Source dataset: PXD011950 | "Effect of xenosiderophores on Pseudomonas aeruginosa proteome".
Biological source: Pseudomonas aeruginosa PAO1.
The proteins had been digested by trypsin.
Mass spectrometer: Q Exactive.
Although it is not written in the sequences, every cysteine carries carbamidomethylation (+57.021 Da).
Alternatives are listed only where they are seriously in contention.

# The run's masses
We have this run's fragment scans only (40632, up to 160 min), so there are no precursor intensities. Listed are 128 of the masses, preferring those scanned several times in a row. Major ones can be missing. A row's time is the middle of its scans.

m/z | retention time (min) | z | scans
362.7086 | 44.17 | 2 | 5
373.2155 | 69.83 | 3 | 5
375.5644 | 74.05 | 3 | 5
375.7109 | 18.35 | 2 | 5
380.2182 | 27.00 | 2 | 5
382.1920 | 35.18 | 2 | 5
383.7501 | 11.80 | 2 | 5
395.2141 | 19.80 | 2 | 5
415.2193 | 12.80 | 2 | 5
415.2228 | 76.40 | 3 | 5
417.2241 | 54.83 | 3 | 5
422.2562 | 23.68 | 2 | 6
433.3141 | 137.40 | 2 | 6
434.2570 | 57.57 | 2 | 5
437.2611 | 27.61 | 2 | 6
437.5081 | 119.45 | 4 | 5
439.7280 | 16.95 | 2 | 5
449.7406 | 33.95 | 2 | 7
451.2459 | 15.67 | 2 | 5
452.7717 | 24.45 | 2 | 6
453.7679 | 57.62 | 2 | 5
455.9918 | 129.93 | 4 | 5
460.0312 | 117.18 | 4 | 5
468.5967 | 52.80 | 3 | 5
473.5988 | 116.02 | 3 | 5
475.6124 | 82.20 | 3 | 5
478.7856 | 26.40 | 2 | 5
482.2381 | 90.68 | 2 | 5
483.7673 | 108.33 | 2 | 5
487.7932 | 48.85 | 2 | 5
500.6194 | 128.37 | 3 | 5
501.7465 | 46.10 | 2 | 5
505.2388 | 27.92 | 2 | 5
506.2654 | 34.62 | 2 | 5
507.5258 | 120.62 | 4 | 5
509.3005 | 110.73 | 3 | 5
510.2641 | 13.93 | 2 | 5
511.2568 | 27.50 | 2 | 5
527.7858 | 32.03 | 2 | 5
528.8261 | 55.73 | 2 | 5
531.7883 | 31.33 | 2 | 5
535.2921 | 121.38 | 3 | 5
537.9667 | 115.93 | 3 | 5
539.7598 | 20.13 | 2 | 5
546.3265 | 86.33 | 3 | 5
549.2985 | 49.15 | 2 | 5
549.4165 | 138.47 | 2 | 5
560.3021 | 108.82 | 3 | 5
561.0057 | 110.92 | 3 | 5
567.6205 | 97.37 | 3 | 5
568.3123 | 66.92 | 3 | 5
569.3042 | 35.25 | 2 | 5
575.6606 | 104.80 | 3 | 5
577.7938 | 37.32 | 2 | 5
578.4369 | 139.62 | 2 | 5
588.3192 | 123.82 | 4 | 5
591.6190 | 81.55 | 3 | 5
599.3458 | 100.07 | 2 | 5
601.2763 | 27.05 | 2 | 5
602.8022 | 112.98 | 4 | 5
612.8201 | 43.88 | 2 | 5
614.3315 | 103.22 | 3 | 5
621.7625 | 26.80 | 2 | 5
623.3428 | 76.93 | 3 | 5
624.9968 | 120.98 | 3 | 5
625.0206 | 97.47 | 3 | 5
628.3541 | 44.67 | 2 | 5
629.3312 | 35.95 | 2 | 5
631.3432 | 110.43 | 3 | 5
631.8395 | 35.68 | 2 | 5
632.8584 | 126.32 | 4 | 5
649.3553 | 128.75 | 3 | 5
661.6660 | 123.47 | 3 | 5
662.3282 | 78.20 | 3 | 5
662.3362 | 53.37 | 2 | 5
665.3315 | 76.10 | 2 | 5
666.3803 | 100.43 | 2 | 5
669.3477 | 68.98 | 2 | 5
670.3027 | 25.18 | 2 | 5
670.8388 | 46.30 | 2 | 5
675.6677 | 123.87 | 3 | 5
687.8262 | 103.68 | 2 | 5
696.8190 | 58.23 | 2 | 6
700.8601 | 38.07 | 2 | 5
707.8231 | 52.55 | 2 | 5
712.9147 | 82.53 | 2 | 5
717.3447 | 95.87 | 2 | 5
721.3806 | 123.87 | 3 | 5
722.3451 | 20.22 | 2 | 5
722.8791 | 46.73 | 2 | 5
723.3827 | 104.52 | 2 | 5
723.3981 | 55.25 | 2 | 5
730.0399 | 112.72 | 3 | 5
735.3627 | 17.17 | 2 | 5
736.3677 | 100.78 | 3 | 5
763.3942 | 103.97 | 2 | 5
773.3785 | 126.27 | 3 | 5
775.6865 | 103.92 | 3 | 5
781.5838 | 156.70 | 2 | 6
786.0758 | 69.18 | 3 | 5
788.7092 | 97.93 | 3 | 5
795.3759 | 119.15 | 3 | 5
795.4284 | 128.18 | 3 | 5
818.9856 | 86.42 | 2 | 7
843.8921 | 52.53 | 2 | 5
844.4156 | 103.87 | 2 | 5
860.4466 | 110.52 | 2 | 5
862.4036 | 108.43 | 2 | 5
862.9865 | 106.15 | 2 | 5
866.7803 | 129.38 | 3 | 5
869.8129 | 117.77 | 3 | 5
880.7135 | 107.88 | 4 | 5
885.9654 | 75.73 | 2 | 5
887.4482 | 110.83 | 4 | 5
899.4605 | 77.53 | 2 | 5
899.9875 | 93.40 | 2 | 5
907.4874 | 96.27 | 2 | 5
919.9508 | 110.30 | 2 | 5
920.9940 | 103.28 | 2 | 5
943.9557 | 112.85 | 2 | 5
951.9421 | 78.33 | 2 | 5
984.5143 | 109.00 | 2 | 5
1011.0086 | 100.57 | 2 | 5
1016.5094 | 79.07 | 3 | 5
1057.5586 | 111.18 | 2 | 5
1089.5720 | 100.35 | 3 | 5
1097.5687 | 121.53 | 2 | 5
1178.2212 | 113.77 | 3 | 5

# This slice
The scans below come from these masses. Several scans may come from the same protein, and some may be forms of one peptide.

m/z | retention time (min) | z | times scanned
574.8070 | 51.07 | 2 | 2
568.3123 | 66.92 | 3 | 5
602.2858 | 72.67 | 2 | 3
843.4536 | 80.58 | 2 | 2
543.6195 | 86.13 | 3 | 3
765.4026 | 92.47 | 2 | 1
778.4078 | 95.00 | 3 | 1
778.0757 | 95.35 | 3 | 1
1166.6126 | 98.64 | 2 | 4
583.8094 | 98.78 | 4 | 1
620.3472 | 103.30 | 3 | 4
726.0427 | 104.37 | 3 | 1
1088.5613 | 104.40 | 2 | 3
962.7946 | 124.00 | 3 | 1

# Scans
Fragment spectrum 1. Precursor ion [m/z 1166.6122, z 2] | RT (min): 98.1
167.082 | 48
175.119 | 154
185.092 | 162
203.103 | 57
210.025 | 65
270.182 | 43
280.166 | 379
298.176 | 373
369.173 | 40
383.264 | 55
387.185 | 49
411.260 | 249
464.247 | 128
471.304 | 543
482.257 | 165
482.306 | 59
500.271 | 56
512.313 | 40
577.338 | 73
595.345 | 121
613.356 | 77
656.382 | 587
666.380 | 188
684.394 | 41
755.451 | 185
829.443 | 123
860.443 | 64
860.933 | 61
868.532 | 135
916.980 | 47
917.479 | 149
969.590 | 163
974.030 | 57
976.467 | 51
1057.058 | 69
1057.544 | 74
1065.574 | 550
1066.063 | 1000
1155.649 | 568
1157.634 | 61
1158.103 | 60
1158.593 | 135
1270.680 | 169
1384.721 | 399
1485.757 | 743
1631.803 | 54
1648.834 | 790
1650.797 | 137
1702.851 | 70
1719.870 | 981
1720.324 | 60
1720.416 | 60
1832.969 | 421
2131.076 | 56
Peaks accounted for: 175.119 (y1 +R), 471.304 (y4 +PAK), 656.382 (y6 +GQ), 755.451 (y7 +V), 868.532 (y8 +L), 969.590 (y9 +T), 1155.649 (y11 +GE), 1270.680 (y12 +D), 1384.721 (y13 +N), 1485.757 (y14 +T), 1648.834 (y15 +Y), 1719.870 (y16 +A), 860.443 (y16(2+)), 1832.969 (y17 +I), 916.980 (y17(2+)), 1065.574 (y20(2+) +PSI), 203.103 (b2 +TT), 387.185 (b4 +PS), 500.271 (b5 +I), 613.356 (b6 +I), 684.394 (b7 +A), 1631.803 (y15-NH3), 1702.851 (y16-NH3), 1057.058 (y20-NH3(2+)), 185.092 (b2-H2O), 369.173 (b4-H2O), 482.257 (b5-H2O), 595.345 (b6-H2O), 666.380 (b7-H2O), 829.443 (b8-H2O), 1158.103 (parent-NH3(2+)), 270.182 (int LVG), 280.166 (int PSI-H2O), 298.176 (int PSI), 411.260 (int PSII)
Candidate sequences: {"TTPSIIAYTNDGETLVGQPAKR": "firm, 99%"}

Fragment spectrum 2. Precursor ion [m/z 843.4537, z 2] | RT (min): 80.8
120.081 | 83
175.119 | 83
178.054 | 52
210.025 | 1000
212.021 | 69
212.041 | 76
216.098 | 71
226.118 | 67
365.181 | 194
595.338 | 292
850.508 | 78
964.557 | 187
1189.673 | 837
Peaks accounted for: 175.119 (y1 +R), 850.508 (y7), 964.557 (y8 +N), 1189.673 (y10 +PQ), 595.338 (y10(2+)), 365.181 (b4-H2O), 216.098 (int TN), 226.118 (int PQ)
Candidate sequences: {"(-17.03)-QAVTNPQNTLYAVKR": "good, 90%"}

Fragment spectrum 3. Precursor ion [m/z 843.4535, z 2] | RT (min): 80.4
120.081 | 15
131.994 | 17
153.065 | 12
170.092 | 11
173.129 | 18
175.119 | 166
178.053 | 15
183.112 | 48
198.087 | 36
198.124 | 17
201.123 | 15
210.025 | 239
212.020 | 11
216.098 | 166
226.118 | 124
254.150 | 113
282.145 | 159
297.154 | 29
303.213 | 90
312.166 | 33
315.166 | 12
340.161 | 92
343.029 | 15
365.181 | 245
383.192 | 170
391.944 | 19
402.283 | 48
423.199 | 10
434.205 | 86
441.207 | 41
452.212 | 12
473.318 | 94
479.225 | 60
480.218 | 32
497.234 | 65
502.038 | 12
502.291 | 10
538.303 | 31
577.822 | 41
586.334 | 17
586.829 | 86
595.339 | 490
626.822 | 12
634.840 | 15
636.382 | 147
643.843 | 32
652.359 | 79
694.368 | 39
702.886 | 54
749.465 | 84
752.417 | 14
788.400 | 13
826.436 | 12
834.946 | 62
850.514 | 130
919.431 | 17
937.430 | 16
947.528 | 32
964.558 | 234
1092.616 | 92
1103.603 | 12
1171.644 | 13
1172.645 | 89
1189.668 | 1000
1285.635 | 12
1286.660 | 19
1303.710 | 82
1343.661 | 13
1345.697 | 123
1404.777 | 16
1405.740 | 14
Same precursor as scan 2 and at about the same time. Recurring here: scan 2's y1, y7, y8, y10 and y10(2+).
Peaks accounted for: 175.119 (y1 +R), 303.213 (y2 +K), 402.283 (y3 +V), 473.318 (y4 +A), 636.382 (y5 +Y), 749.465 (y6 +L), 850.514 (y7 +T), 964.558 (y8 +N), 1092.616 (y9 +Q), 1189.668 (y10 +P), 595.339 (y10(2+)), 1303.710 (y11 +N), 652.359 (y11(2+)), 702.886 (y12(2+) +T), 752.417 (y13(2+) +V), 282.145 (b3 +(-17.03)-QAV), 383.192 (b4 +T), 497.234 (b5 +N), 937.430 (b9), 947.528 (y8-NH3), 538.303 (y9-NH3(2+)), 1172.645 (y10-NH3), 586.334 (y10-H2O(2+)), 586.829 (y10-NH3(2+)), 643.843 (y11-NH3(2+)), 694.368 (y12-NH3(2+)), 365.181 (b4-H2O), 479.225 (b5-H2O), 919.431 (b9-H2O), 254.150 (a3), 834.946 (parent-NH3(2+)), 173.129 (int VT-CO), 183.112 (int VT-H2O), 198.087 (int TN-H2O), 198.124 (int PQ-CO), 201.123 (int VT), 216.098 (int TN), 226.118 (int PQ), 297.154 (int VTN-H2O), 315.166 (int VTN), 340.161 (int NPQ), 441.207 (int TNPQ)
Candidate sequences: {"(-17.03)-QAVTNPQNTLYAVKR": "firm, 99%"}

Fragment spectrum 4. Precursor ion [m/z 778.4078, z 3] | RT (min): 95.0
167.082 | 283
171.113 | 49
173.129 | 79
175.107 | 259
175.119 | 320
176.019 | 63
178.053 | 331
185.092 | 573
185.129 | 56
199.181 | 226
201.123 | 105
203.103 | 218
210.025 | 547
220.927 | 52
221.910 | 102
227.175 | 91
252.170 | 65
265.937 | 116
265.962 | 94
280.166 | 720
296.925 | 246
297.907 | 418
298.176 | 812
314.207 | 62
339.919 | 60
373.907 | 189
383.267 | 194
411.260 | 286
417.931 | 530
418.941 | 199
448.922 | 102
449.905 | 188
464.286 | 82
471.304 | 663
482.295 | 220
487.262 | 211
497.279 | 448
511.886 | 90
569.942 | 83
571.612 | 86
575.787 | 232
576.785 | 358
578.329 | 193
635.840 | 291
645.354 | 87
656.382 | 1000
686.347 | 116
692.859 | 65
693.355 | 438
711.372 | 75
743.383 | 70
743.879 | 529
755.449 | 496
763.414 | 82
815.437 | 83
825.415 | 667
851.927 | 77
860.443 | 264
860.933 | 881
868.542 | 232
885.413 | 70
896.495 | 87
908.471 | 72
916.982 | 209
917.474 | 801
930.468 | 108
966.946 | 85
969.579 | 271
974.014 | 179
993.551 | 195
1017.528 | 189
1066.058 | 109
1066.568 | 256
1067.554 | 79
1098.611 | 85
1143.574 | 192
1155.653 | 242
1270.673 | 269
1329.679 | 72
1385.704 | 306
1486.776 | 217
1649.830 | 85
Against scan 1, the neutral mass is about 0.99 Da heavier. Recurring here: scan 1's y1, y4, y6, y7, y8, y9, y11 and y12. Moved by the same mass, divided by the ion's charge: that scan's y13 to 1385.704, y14 to 1486.776, y15 to 1649.830, y16(2+) to 860.933, y17(2+) to 917.474.
Peaks accounted for: 175.119 (y1 +R), 471.304 (y4 +PAK), 656.382 (y6 +GQ), 755.449 (y7 +V), 868.542 (y8 +L), 969.579 (y9 +T), 1098.611 (y10 +E), 1155.653 (y11 +G), 578.329 (y11(2+)), 1270.673 (y12 +D), 635.840 (y12(2+)), 1385.704 (y13 +N(+0.98)), 693.355 (y13(2+)), 1486.776 (y14 +T), 743.879 (y14(2+)), 1649.830 (y15 +Y), 825.415 (y15(2+)), 860.933 (y16(2+) +A), 917.474 (y17(2+) +I), 974.014 (y18(2+) +I), 1017.528 (y19(2+) +S), 1066.058 (y20(2+) +P), 203.103 (b2 +TT), 851.927 (y16-H2O(2+)), 908.471 (y17-H2O(2+)), 185.092 (b2-H2O), 175.107 (a2), 173.129 (int SI-CO), 185.129 (int IA), 199.181 (int II-CO), 201.123 (int SI), 227.175 (int II), 280.166 (int PSI-H2O), 298.176 (int PSI), 314.207 (int SII), 411.260 (int PSII), 482.295 (int PSIIA), 1066.568 (y20(2+) iso1)
Candidate sequences: {"TTPSIIAYTN(+0.98)DGETLVGQPAKR": "firm, 99%"}

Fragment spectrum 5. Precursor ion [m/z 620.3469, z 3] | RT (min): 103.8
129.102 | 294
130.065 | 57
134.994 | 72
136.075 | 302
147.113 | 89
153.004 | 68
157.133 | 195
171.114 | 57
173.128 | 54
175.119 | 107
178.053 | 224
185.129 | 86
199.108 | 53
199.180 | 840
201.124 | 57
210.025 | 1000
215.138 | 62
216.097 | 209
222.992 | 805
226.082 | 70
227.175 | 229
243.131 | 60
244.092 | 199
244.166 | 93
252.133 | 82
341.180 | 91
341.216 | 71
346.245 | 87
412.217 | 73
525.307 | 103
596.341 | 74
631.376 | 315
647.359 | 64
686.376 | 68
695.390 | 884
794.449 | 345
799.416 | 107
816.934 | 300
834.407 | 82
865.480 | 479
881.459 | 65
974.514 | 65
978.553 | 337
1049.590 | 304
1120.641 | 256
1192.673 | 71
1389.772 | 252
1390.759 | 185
Peaks accounted for: 147.113 (y1 +K), 346.245 (y3 +KA), 631.376 (y6 +GLD), 794.449 (y7 +Y), 865.480 (y8 +A), 978.553 (y9 +L), 1049.590 (y10 +A), 525.307 (y10(2+)), 1120.641 (y11 +A), 596.341 (y12(2+) +A), 1389.772 (y14 +PT), 695.390 (y14(2+)), 816.934 (y16(2+) +NE), 227.175 (b2 +II), 341.216 (b3 +N), 881.459 (b9), 129.102 (y1-H2O), 201.124 (y2-NH3), 686.376 (y14-H2O(2+)), 199.180 (a2), 157.133 (int AL-CO), 171.114 (int GL), 185.129 (int AL), 199.108 (int PT), 216.097 (int NE-CO), 226.082 (int NE-H2O), 244.092 (int NE), 341.180 (int PTAA), 412.217 (int PTAAA), 136.075 (immonium Y)
Candidate sequences: {"IINEPTAAALAYGLDKAK": "firm, 99%"}

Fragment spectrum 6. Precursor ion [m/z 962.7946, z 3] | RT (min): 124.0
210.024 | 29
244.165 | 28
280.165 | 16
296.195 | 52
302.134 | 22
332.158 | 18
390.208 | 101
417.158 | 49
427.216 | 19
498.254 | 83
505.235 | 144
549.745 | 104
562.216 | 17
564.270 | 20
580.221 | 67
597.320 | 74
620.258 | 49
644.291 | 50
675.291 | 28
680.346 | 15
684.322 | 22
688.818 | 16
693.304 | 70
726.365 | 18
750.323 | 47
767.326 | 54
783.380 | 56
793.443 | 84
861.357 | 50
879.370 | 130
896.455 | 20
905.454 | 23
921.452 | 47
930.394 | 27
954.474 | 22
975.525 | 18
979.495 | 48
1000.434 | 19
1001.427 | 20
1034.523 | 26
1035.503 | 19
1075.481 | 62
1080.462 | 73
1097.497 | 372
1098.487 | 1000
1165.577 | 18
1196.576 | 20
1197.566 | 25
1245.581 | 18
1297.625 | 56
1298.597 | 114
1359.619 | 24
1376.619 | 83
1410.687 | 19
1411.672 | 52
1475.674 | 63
Peaks accounted for: 390.208 (y3 +SQR), 505.235 (y4 +D), 620.258 (y5 +N(+0.98)), 767.326 (y6 +F), 930.394 (y7 +Y), 1001.427 (y8 +A), 1098.487 (y9 +P), 549.745 (y9(2+)), 1197.566 (y10 +V), 1298.597 (y11 +T), 1411.672 (y12 +I), 302.134 (b3 +TAE), 417.158 (b4 +D), 580.221 (b5 +Y), 693.304 (b6 +L), 750.323 (b7 +G), 879.370 (b8 +E), 1075.481 (b10 +PV), 1376.619 (b13 +TEA), 1475.674 (b14 +V), 1080.462 (y9-H2O), 562.216 (b5-H2O), 675.291 (b6-H2O), 861.357 (b8-H2O), 332.158 (int PAY), 427.216 (int EPVT), 498.254 (int PVTEA), 597.320 (int PVTEAV)
Candidate sequences: {"TAEDYLGEPVTEAVITVPAYFN(+0.98)DSQR": "firm, 99%"}

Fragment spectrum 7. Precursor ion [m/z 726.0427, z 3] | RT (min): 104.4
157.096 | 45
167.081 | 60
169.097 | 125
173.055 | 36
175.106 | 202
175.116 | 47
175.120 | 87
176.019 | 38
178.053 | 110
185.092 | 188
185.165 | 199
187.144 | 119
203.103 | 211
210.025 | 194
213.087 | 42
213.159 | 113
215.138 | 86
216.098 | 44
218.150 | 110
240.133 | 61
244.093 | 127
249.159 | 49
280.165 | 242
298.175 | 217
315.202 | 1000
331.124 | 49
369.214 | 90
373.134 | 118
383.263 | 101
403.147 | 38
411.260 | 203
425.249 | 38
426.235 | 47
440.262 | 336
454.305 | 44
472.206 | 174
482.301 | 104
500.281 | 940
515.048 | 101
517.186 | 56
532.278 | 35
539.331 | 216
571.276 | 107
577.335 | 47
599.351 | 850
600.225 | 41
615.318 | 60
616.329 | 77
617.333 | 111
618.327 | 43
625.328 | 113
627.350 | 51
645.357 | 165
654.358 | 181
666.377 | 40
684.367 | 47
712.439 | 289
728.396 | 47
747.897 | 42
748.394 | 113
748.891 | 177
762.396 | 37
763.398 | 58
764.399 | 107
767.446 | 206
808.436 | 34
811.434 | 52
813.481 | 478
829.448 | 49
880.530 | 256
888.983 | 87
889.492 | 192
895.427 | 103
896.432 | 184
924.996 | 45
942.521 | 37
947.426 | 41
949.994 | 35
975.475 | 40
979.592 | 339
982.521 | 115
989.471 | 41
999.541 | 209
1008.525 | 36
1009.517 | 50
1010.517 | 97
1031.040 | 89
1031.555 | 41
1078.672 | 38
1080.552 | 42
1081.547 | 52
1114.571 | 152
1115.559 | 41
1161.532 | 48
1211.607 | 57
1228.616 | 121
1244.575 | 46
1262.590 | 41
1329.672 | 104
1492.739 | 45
Against scan 1, this peptide measures about 156.10 Da lighter. The peaks in common include that scan's b2. Shifted by that mass: scan 1's y4 to 315.202 (y3 here), y7 to 599.351 (y6 here), y8 to 712.439 (y7 here), y9 to 813.481 (y8 here), y11 to 999.541 (y10 here).
Peaks accounted for: 218.150 (y2 +AK), 315.202 (y3 +P), 599.351 (y6 +VGQ), 712.439 (y7 +L), 813.481 (y8 +T), 942.521 (y9 +E), 999.541 (y10 +G), 1114.571 (y11 +D), 1228.616 (y12 +N), 1329.672 (y13 +T), 1492.739 (y14 +Y), 203.103 (b2 +TT), 298.175 (y3-NH3), 425.249 (y4-H2O), 426.235 (y4-NH3), 982.521 (y10-NH3), 1211.607 (y12-NH3), 185.092 (b2-H2O), 666.377 (b7-H2O), 829.448 (b8-H2O), 175.106 (a2), 157.096 (int VG), 169.097 (int PA), 173.055 (int DG), 185.165 (int LV-CO), 187.144 (int TL-CO), 213.159 (int LV), 215.138 (int TL), 216.098 (int TN), 331.124 (int TND), 403.147 (int DGET), 411.260 (int PSII), 645.357 (int PSIIAY)
Candidate sequences: {"TTPSIIAYTNDGETLVGQPAK": "firm, 99%"}

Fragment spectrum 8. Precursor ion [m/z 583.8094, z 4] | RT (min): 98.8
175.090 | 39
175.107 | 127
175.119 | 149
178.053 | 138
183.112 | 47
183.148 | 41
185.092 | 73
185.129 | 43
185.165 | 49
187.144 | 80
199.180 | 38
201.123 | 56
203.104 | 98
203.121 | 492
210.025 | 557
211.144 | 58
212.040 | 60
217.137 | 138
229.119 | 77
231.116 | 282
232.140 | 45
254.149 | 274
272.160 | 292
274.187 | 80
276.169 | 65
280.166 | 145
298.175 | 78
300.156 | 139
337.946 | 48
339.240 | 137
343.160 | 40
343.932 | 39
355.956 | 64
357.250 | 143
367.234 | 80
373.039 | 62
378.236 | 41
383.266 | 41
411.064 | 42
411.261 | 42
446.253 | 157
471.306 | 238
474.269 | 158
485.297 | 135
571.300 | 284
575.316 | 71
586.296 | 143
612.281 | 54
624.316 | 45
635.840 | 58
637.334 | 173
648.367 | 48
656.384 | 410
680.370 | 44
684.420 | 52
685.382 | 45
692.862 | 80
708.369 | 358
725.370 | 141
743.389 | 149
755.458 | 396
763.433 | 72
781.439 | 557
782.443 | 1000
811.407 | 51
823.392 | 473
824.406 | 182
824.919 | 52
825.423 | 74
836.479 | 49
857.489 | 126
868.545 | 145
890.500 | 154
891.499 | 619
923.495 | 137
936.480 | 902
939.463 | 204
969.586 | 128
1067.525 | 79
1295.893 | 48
The same neutral mass as scan 1, at another charge. The peaks in common include that scan's b2, y1, y4, y6, y7, y8 and y9.
Peaks accounted for: 175.119 (y1 +R), 471.306 (y4 +PAK), 656.384 (y6 +GQ), 755.458 (y7 +V), 378.236 (y7(2+)), 868.545 (y8 +L), 969.586 (y9 +T), 485.297 (y9(2+)), 635.840 (y12(2+) +DGE), 692.862 (y13(2+) +N), 743.389 (y14(2+) +T), 824.919 (y15(2+) +Y), 203.104 (b2 +TT), 300.156 (b3 +P), 185.092 (b2-H2O), 175.107 (a2), 272.160 (a3), 280.166 (int PSI-H2O), 298.175 (int PSI), 411.261 (int PSII), 825.423 (y15(2+) iso1)
Candidate sequences: {"TTPSIIAYTNDGETLVGQPAKR": "firm, 99%"}
Probably mixed in: VMLDAYLEGR, charge 2, m/z 583.80; its peaks: 231.116 (b2), 232.140 (y2), 474.269 (y4), 637.334 (y5), 708.369 (y6), 823.392 (y7), 936.480 (y8), 1067.525 (y9)

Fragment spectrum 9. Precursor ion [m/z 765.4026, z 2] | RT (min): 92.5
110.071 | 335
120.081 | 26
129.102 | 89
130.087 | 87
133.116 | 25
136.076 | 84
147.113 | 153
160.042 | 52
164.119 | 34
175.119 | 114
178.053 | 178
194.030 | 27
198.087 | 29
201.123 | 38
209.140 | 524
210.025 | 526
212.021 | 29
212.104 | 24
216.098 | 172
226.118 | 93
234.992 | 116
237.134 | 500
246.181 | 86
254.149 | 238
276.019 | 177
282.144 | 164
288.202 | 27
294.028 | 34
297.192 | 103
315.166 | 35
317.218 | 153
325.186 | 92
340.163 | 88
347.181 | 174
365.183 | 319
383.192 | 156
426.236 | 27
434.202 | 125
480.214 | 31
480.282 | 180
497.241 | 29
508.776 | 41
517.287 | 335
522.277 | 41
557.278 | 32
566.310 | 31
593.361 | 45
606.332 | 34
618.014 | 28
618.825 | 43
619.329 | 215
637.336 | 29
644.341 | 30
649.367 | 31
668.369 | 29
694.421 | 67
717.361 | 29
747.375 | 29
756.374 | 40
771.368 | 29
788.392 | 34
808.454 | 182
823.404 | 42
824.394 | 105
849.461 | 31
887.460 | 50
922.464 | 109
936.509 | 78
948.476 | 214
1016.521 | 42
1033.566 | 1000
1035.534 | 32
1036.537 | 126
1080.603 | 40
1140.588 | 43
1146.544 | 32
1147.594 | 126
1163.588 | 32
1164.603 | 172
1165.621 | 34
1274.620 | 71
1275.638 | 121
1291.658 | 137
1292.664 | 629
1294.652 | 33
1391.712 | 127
Relative to scan 3, the neutral mass is about 156.10 Da lighter. Shared peaks include that scan's b3 and b4. Moved by the same mass: that scan's y2 to 147.113 (y1 here), y3 to 246.181 (y2 here), y4 to 317.218 (y3 here), y5 to 480.282 (y4 here), y6 to 593.361 (y5 here).
Peaks accounted for: 147.113 (y1 +K), 246.181 (y2 +V), 317.218 (y3 +A), 480.282 (y4 +Y), 593.361 (y5 +L), 808.454 (y7 +NT), 936.509 (y8 +Q), 1033.566 (y9 +P), 517.287 (y9(2+)), 282.144 (b3 +(-17.03)-QAV), 383.192 (b4 +T), 129.102 (y1-H2O), 130.087 (y1-NH3), 508.776 (y9-NH3(2+)), 365.183 (b4-H2O), 254.149 (a3), 315.166 (int VTN), 340.163 (int NPQ), 717.361 (int PQNTLY), 136.076 (immonium Y)
Candidate sequences: {"(-17.03)-QAVTNPQNTLYAVK": "firm, 99%"}

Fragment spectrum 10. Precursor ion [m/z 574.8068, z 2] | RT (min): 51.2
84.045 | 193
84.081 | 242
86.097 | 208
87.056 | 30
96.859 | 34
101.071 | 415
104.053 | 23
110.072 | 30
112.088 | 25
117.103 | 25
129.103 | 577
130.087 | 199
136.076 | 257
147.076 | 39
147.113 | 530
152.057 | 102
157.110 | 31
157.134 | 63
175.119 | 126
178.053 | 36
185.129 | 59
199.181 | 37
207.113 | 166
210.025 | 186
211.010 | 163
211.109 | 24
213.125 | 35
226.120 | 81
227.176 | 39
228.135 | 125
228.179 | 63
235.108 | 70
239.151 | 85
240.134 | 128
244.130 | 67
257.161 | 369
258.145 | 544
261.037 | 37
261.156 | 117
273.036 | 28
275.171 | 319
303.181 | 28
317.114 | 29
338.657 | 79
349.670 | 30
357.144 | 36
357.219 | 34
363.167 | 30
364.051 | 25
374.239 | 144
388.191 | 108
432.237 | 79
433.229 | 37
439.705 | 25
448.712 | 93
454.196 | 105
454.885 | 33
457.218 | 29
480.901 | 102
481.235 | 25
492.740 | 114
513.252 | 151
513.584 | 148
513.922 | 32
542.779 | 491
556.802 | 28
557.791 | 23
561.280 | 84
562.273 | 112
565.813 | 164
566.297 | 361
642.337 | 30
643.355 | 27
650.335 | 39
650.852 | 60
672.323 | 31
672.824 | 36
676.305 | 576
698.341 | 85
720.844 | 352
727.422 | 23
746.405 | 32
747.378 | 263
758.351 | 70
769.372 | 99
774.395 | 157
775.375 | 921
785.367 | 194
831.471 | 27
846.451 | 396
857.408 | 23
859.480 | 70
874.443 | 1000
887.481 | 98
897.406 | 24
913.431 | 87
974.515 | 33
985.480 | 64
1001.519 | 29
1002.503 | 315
Peaks accounted for: 147.113 (y1 +K), 275.171 (y2 +Q), 374.239 (y3 +V), 676.305 (b5), 338.657 (b5(2+)), 775.375 (b6 +V), 388.191 (b6(2+)), 874.443 (b7 +V), 1002.503 (b8 +Q), 129.103 (y1-H2O), 130.087 (y1-NH3), 257.161 (y2-H2O), 258.145 (y2-NH3), 758.351 (b6-NH3), 985.480 (b8-NH3), 747.378 (a6), 846.451 (a7), 566.297 (parent-NH3(2+)), 84.045 (immonium E-H2O), 84.081 (immonium K-NH3), 87.056 (immonium N), 101.071 (immonium Q), 112.088 (immonium R-NH3)
Candidate sequences: {"RFEENVVQK": "firm, 99%"}

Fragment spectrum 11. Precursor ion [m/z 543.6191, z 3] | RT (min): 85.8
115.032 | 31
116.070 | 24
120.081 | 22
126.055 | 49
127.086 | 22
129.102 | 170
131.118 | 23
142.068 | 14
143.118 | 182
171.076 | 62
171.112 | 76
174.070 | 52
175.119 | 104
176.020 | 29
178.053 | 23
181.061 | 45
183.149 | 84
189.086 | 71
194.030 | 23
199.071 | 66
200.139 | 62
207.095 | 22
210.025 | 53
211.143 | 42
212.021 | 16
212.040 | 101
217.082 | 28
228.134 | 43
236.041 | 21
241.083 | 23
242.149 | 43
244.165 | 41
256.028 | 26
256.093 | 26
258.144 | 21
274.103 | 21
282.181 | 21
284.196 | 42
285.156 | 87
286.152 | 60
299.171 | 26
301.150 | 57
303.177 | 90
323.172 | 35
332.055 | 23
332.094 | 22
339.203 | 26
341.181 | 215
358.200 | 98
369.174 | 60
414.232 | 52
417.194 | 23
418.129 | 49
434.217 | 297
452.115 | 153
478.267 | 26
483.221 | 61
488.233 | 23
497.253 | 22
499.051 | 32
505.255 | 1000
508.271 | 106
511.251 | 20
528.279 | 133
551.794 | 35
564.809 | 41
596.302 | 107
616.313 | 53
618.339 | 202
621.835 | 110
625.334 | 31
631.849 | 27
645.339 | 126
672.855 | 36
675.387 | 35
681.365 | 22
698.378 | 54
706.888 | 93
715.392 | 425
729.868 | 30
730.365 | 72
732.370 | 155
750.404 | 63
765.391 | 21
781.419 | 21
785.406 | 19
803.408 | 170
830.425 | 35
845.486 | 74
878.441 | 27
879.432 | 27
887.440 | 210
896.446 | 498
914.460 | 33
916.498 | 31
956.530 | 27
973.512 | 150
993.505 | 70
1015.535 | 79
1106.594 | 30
Peaks accounted for: 175.119 (y1 +R), 303.177 (y2 +Q), 434.217 (y3 +M), 505.255 (y4 +A), 618.339 (y5 +L), 715.392 (y6 +P), 358.200 (y6(2+)), 830.425 (y7 +D), 887.440 (y8 +G), 1015.535 (y9 +K), 508.271 (y9(2+)), 564.809 (y10(2+) +L), 621.835 (y11(2+) +N), 706.888 (y13(2+) +GI), 750.404 (y14(2+) +S), 217.082 (b2 +ES), 274.103 (b3 +G), 914.460 (b9), 286.152 (y2-NH3), 417.194 (y3-NH3), 488.233 (y4-NH3), 199.071 (b2-H2O), 256.093 (b3-H2O), 369.174 (b4-H2O), 483.221 (b5-H2O), 596.302 (b6-H2O), 781.419 (b8-H2O), 896.446 (b9-H2O), 993.505 (b10-H2O), 497.253 (b10-H2O(2+)), 1106.594 (b11-H2O), 189.086 (a2), 183.149 (int PL-CO), 200.139 (int IN-CO), 211.143 (int PL), 228.134 (int IN), 258.144 (int SGI), 282.181 (int PLA), 285.156 (int GIN), 301.150 (int KGD), 414.232 (int LKGD)
Candidate sequences: {"ESGINLKGDPLAMQR": "firm, 99%"}
Probably mixed in: IGLASPEMIR, charge 2, m/z 543.80; its peaks: 171.112 (b2), 284.196 (b3), 645.339 (y5), 732.370 (y6), 803.408 (y7), 916.498 (y8), 973.512 (y9)

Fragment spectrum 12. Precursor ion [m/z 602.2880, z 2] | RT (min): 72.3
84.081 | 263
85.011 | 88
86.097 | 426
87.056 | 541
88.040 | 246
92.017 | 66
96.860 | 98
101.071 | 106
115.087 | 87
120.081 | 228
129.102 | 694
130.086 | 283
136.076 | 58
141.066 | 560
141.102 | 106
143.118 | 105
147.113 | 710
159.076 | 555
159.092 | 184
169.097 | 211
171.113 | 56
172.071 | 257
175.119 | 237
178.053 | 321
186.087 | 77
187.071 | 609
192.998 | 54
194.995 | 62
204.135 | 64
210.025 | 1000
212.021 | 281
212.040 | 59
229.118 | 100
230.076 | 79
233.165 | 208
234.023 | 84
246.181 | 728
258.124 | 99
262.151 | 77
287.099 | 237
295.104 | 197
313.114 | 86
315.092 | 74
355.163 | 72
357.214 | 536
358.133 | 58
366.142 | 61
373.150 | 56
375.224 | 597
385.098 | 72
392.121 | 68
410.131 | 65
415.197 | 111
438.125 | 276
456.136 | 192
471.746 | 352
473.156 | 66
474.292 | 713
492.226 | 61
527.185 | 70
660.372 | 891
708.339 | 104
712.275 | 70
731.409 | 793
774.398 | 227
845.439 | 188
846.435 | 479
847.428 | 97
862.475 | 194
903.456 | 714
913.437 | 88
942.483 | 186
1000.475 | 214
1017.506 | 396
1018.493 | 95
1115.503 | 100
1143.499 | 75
Peaks accounted for: 147.113 (y1 +K), 246.181 (y2 +V), 375.224 (y3 +E), 474.292 (y4 +V), 660.372 (y5 +W), 731.409 (y6 +A), 846.435 (y7 +D), 903.456 (y8 +G), 1017.506 (y9 +N), 187.071 (b2 +AD), 358.133 (b4 +NG), 129.102 (y1-H2O), 130.086 (y1-NH3), 357.214 (y3-H2O), 1000.475 (y9-NH3), 1115.503 (y10-NH3), 456.136 (b5-NH3), 712.275 (b7-H2O), 159.076 (a2), 172.071 (int NG), 229.118 (int VE), 230.076 (int DN), 258.124 (int AW), 287.099 (int DNG), 373.150 (int DAW), 415.197 (int WVE), 84.081 (immonium K-NH3), 87.056 (immonium N), 88.040 (immonium D), 159.092 (immonium W)
Candidate sequences: {"ADNGDAWVEVK": "firm, 99%"}

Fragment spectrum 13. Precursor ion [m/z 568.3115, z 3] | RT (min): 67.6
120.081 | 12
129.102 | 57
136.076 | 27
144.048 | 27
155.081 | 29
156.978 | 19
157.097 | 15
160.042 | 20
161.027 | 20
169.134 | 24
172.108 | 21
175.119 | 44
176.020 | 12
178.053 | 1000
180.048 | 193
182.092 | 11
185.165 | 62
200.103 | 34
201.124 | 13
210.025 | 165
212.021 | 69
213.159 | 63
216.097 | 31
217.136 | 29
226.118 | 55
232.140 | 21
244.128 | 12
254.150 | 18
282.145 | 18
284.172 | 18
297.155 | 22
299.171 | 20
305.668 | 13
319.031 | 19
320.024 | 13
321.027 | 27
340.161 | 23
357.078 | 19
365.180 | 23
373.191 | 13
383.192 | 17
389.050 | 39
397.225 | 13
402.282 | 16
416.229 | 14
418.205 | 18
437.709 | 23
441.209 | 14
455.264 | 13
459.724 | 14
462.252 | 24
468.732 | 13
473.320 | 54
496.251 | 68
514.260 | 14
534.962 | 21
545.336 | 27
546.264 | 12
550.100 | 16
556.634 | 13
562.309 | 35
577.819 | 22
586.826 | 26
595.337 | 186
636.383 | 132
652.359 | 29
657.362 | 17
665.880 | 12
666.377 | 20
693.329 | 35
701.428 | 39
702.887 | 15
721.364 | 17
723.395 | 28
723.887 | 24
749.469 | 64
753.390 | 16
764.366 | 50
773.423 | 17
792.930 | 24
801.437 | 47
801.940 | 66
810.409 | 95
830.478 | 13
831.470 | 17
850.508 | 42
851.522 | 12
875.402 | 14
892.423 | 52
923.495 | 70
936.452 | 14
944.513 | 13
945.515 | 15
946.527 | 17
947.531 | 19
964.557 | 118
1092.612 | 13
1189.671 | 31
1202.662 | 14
Compared with scan 2, the neutral mass is about 17.02 Da heavier. The peaks in common include scan 2's y1, y7, y8, y10 and y10(2+).
Peaks accounted for: 175.119 (y1 +R), 402.282 (y3 +VK), 473.320 (y4 +A), 636.383 (y5 +Y), 749.469 (y6 +L), 850.508 (y7 +T), 964.557 (y8 +N), 1092.612 (y9 +Q), 1189.671 (y10 +P), 595.337 (y10(2+)), 652.359 (y11(2+) +N), 702.887 (y12(2+) +T), 200.103 (b2 +QA), 299.171 (b3 +V), 514.260 (b5 +TN), 947.531 (y8-NH3), 586.826 (y10-NH3(2+)), 182.092 (b2-H2O), 282.145 (b3-NH3), 383.192 (b4-NH3), 496.251 (b5-H2O), 721.364 (b7-H2O), 936.452 (b9-H2O), 172.108 (a2), 562.309 (parent-H2O(3+)), 340.161 (int NPQ), 441.209 (int TNPQ), 136.076 (immonium Y)
Candidate sequences: {"QAVTNPQNTLYAVKR": "firm, 99%"}

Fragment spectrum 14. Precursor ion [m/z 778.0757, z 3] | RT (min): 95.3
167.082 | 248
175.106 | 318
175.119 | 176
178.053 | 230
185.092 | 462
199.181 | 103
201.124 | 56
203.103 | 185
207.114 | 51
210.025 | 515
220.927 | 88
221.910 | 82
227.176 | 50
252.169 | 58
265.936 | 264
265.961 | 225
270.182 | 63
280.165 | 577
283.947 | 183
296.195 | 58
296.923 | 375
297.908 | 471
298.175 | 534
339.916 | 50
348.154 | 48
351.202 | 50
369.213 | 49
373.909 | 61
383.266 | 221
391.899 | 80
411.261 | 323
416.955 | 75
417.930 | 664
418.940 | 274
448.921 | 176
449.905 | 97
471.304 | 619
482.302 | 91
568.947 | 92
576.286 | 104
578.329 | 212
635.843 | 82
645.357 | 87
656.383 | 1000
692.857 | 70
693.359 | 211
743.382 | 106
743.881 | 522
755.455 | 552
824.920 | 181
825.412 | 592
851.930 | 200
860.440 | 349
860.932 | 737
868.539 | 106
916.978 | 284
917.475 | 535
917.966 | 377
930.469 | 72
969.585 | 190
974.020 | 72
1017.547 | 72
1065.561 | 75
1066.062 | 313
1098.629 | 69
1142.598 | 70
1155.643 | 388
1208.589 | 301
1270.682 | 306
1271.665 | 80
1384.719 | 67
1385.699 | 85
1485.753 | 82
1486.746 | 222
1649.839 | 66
Same neutral mass as scan 8, in a different charge state, but 3 min earlier. Recurring here: that scan's y6, y7, y8, y9, y12(2+), y13(2+), y14(2+) and y15(2+).
Peaks accounted for: 175.119 (y1 +R), 471.304 (y4 +PAK), 656.383 (y6 +GQ), 755.455 (y7 +V), 868.539 (y8 +L), 969.585 (y9 +T), 1098.629 (y10 +E), 1155.643 (y11 +G), 578.329 (y11(2+)), 1270.682 (y12 +D), 635.843 (y12(2+)), 1384.719 (y13 +N), 692.857 (y13(2+)), 1485.753 (y14 +T), 743.382 (y14(2+)), 824.920 (y15(2+) +Y), 860.440 (y16(2+) +A), 916.978 (y17(2+) +I), 1065.561 (y20(2+) +PSI), 203.103 (b2 +TT), 851.930 (y16-NH3(2+)), 185.092 (b2-H2O), 175.106 (a2), 270.182 (int LVG), 280.165 (int PSI-H2O), 298.175 (int PSI), 411.261 (int PSII), 645.357 (int PSIIAY), 917.475 (y17(2+) iso1)
Candidate sequences: {"TTPSIIAYTNDGETLVGQPAKR": "firm, 99%"}

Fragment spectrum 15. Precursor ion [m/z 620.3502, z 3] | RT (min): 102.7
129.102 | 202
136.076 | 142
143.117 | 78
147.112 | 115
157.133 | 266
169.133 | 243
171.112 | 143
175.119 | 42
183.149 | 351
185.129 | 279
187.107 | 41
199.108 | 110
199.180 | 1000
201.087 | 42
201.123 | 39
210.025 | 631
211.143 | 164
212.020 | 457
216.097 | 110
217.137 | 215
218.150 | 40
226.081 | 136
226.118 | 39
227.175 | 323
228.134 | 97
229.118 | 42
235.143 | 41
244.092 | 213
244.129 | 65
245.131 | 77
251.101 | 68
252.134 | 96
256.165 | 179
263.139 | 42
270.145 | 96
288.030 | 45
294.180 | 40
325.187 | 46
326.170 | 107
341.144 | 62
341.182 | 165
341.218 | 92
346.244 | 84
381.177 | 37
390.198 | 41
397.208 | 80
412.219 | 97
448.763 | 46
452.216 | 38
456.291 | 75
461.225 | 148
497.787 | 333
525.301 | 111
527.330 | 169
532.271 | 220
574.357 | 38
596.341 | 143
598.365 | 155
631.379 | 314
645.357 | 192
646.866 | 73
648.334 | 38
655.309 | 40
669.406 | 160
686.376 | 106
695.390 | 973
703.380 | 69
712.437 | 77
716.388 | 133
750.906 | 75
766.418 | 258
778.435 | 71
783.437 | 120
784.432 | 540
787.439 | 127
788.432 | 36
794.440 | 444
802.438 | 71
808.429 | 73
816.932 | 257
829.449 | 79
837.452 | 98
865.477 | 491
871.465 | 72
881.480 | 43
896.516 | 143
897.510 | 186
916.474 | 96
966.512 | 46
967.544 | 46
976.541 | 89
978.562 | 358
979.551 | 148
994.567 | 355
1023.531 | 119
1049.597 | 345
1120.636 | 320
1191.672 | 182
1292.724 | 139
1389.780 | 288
The same precursor as scan 5. The peaks in common include scan 5's y9, y10, y10(2+), y11, y12(2+), y14, y14(2+) and y16(2+).
Peaks accounted for: 147.112 (y1 +K), 218.150 (y2 +A), 346.244 (y3 +K), 574.357 (y5 +LD), 631.379 (y6 +G), 794.440 (y7 +Y), 865.477 (y8 +A), 978.562 (y9 +L), 1049.597 (y10 +A), 525.301 (y10(2+)), 1120.636 (y11 +A), 1191.672 (y12 +A), 596.341 (y12(2+)), 1292.724 (y13 +T), 646.866 (y13(2+)), 1389.780 (y14 +P), 695.390 (y14(2+)), 816.932 (y16(2+) +NE), 227.175 (b2 +II), 341.218 (b3 +N), 881.480 (b9), 994.567 (b10 +L), 129.102 (y1-H2O), 201.123 (y2-NH3), 750.906 (y15-H2O(2+)), 808.429 (y16-NH3(2+)), 976.541 (b10-H2O), 199.180 (a2), 143.117 (int GL-CO), 157.133 (int AL-CO), 171.112 (int GL), 185.129 (int AL), 199.108 (int PT), 216.097 (int NE-CO), 226.081 (int NE-H2O), 228.134 (int IN), 229.118 (int LD), 244.092 (int NE), 244.129 (int DK), 252.134 (int PTA-H2O), 256.165 (int AAL), 270.145 (int PTA), 341.144 (int NEP), 341.182 (int PTAA), 412.219 (int PTAAA), 136.076 (immonium Y)
Candidate sequences: {"IINEPTAAALAYGLDKAK": "firm, 99%"}

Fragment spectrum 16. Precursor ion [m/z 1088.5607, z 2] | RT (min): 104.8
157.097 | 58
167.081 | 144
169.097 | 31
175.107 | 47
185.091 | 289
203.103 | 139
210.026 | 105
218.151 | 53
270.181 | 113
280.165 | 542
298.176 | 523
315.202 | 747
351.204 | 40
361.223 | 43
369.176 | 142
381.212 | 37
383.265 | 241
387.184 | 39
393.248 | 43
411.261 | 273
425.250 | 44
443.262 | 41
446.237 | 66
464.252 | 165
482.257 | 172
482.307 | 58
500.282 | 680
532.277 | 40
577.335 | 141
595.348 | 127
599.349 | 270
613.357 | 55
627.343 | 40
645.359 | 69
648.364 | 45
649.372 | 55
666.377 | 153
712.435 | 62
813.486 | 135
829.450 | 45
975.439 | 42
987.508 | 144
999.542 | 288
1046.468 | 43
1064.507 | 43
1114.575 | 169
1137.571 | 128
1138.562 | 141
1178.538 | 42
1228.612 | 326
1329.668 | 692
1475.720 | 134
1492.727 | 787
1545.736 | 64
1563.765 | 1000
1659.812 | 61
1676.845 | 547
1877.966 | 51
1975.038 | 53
Same neutral mass as scan 7, in a different charge state and at about the same time. Recurring here: that scan's y6, y7, y8, y10, y11, y12, y13 and y14.
Peaks accounted for: 218.151 (y2 +AK), 315.202 (y3 +P), 443.262 (y4 +Q), 500.282 (y5 +G), 599.349 (y6 +V), 712.435 (y7 +L), 813.486 (y8 +T), 999.542 (y10 +GE), 1114.575 (y11 +D), 1228.612 (y12 +N), 1329.668 (y13 +T), 1492.727 (y14 +Y), 1563.765 (y15 +A), 987.508 (y19(2+)), 203.103 (b2 +TT), 387.184 (b4 +PS), 613.357 (b6 +II), 1676.845 (b16), 298.176 (y3-NH3), 425.250 (y4-H2O), 1475.720 (y14-NH3), 1545.736 (y15-H2O), 185.091 (b2-H2O), 369.176 (b4-H2O), 482.257 (b5-H2O), 595.348 (b6-H2O), 666.377 (b7-H2O), 829.450 (b8-H2O), 1659.812 (b16-NH3), 175.107 (a2), 157.097 (int VG), 169.097 (int PA), 270.181 (int LVG), 411.261 (int PSII), 645.359 (int PSIIAY)
Candidate sequences: {"TTPSIIAYTNDGETLVGQPAK": "firm, 99%"}

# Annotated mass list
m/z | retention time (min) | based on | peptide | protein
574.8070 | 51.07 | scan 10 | RFEENVVQK | dnaK
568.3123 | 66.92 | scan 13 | QAVTNPQNTLYAVKR | dnaK
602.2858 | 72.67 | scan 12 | ADNGDAWVEVK | dnaK
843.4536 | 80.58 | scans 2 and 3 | (-17.03)-QAVTNPQNTLYAVKR | dnaK
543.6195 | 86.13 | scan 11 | ESGINLKGDPLAMQR | dnaK
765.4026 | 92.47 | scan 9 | (-17.03)-QAVTNPQNTLYAVK | dnaK
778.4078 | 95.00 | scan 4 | TTPSIIAYTN(+0.98)DGETLVGQPAKR | dnaK
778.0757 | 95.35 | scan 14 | TTPSIIAYTNDGETLVGQPAKR | dnaK
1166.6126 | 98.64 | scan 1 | TTPSIIAYTNDGETLVGQPAKR | dnaK
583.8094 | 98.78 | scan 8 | TTPSIIAYTNDGETLVGQPAKR | dnaK
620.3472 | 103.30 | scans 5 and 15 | IINEPTAAALAYGLDKAK | dnaK
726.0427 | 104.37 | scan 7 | TTPSIIAYTNDGETLVGQPAK | dnaK
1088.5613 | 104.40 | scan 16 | TTPSIIAYTNDGETLVGQPAK | dnaK
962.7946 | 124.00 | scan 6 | TAEDYLGEPVTEAVITVPAYFN(+0.98)DSQR | dnaK

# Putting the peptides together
- Scans 1, 2, 3, 4, 5, 6, 7, 8, 9, 10, 11, 12, 13, 14, 15 and 16: 9 peptides of Chaperone protein DnaK (dnaK, Q9HV43). These scans cover residues 35-71, 76-84, 96-106, 126-151, 168-185 and 247-261 of its 637 residues.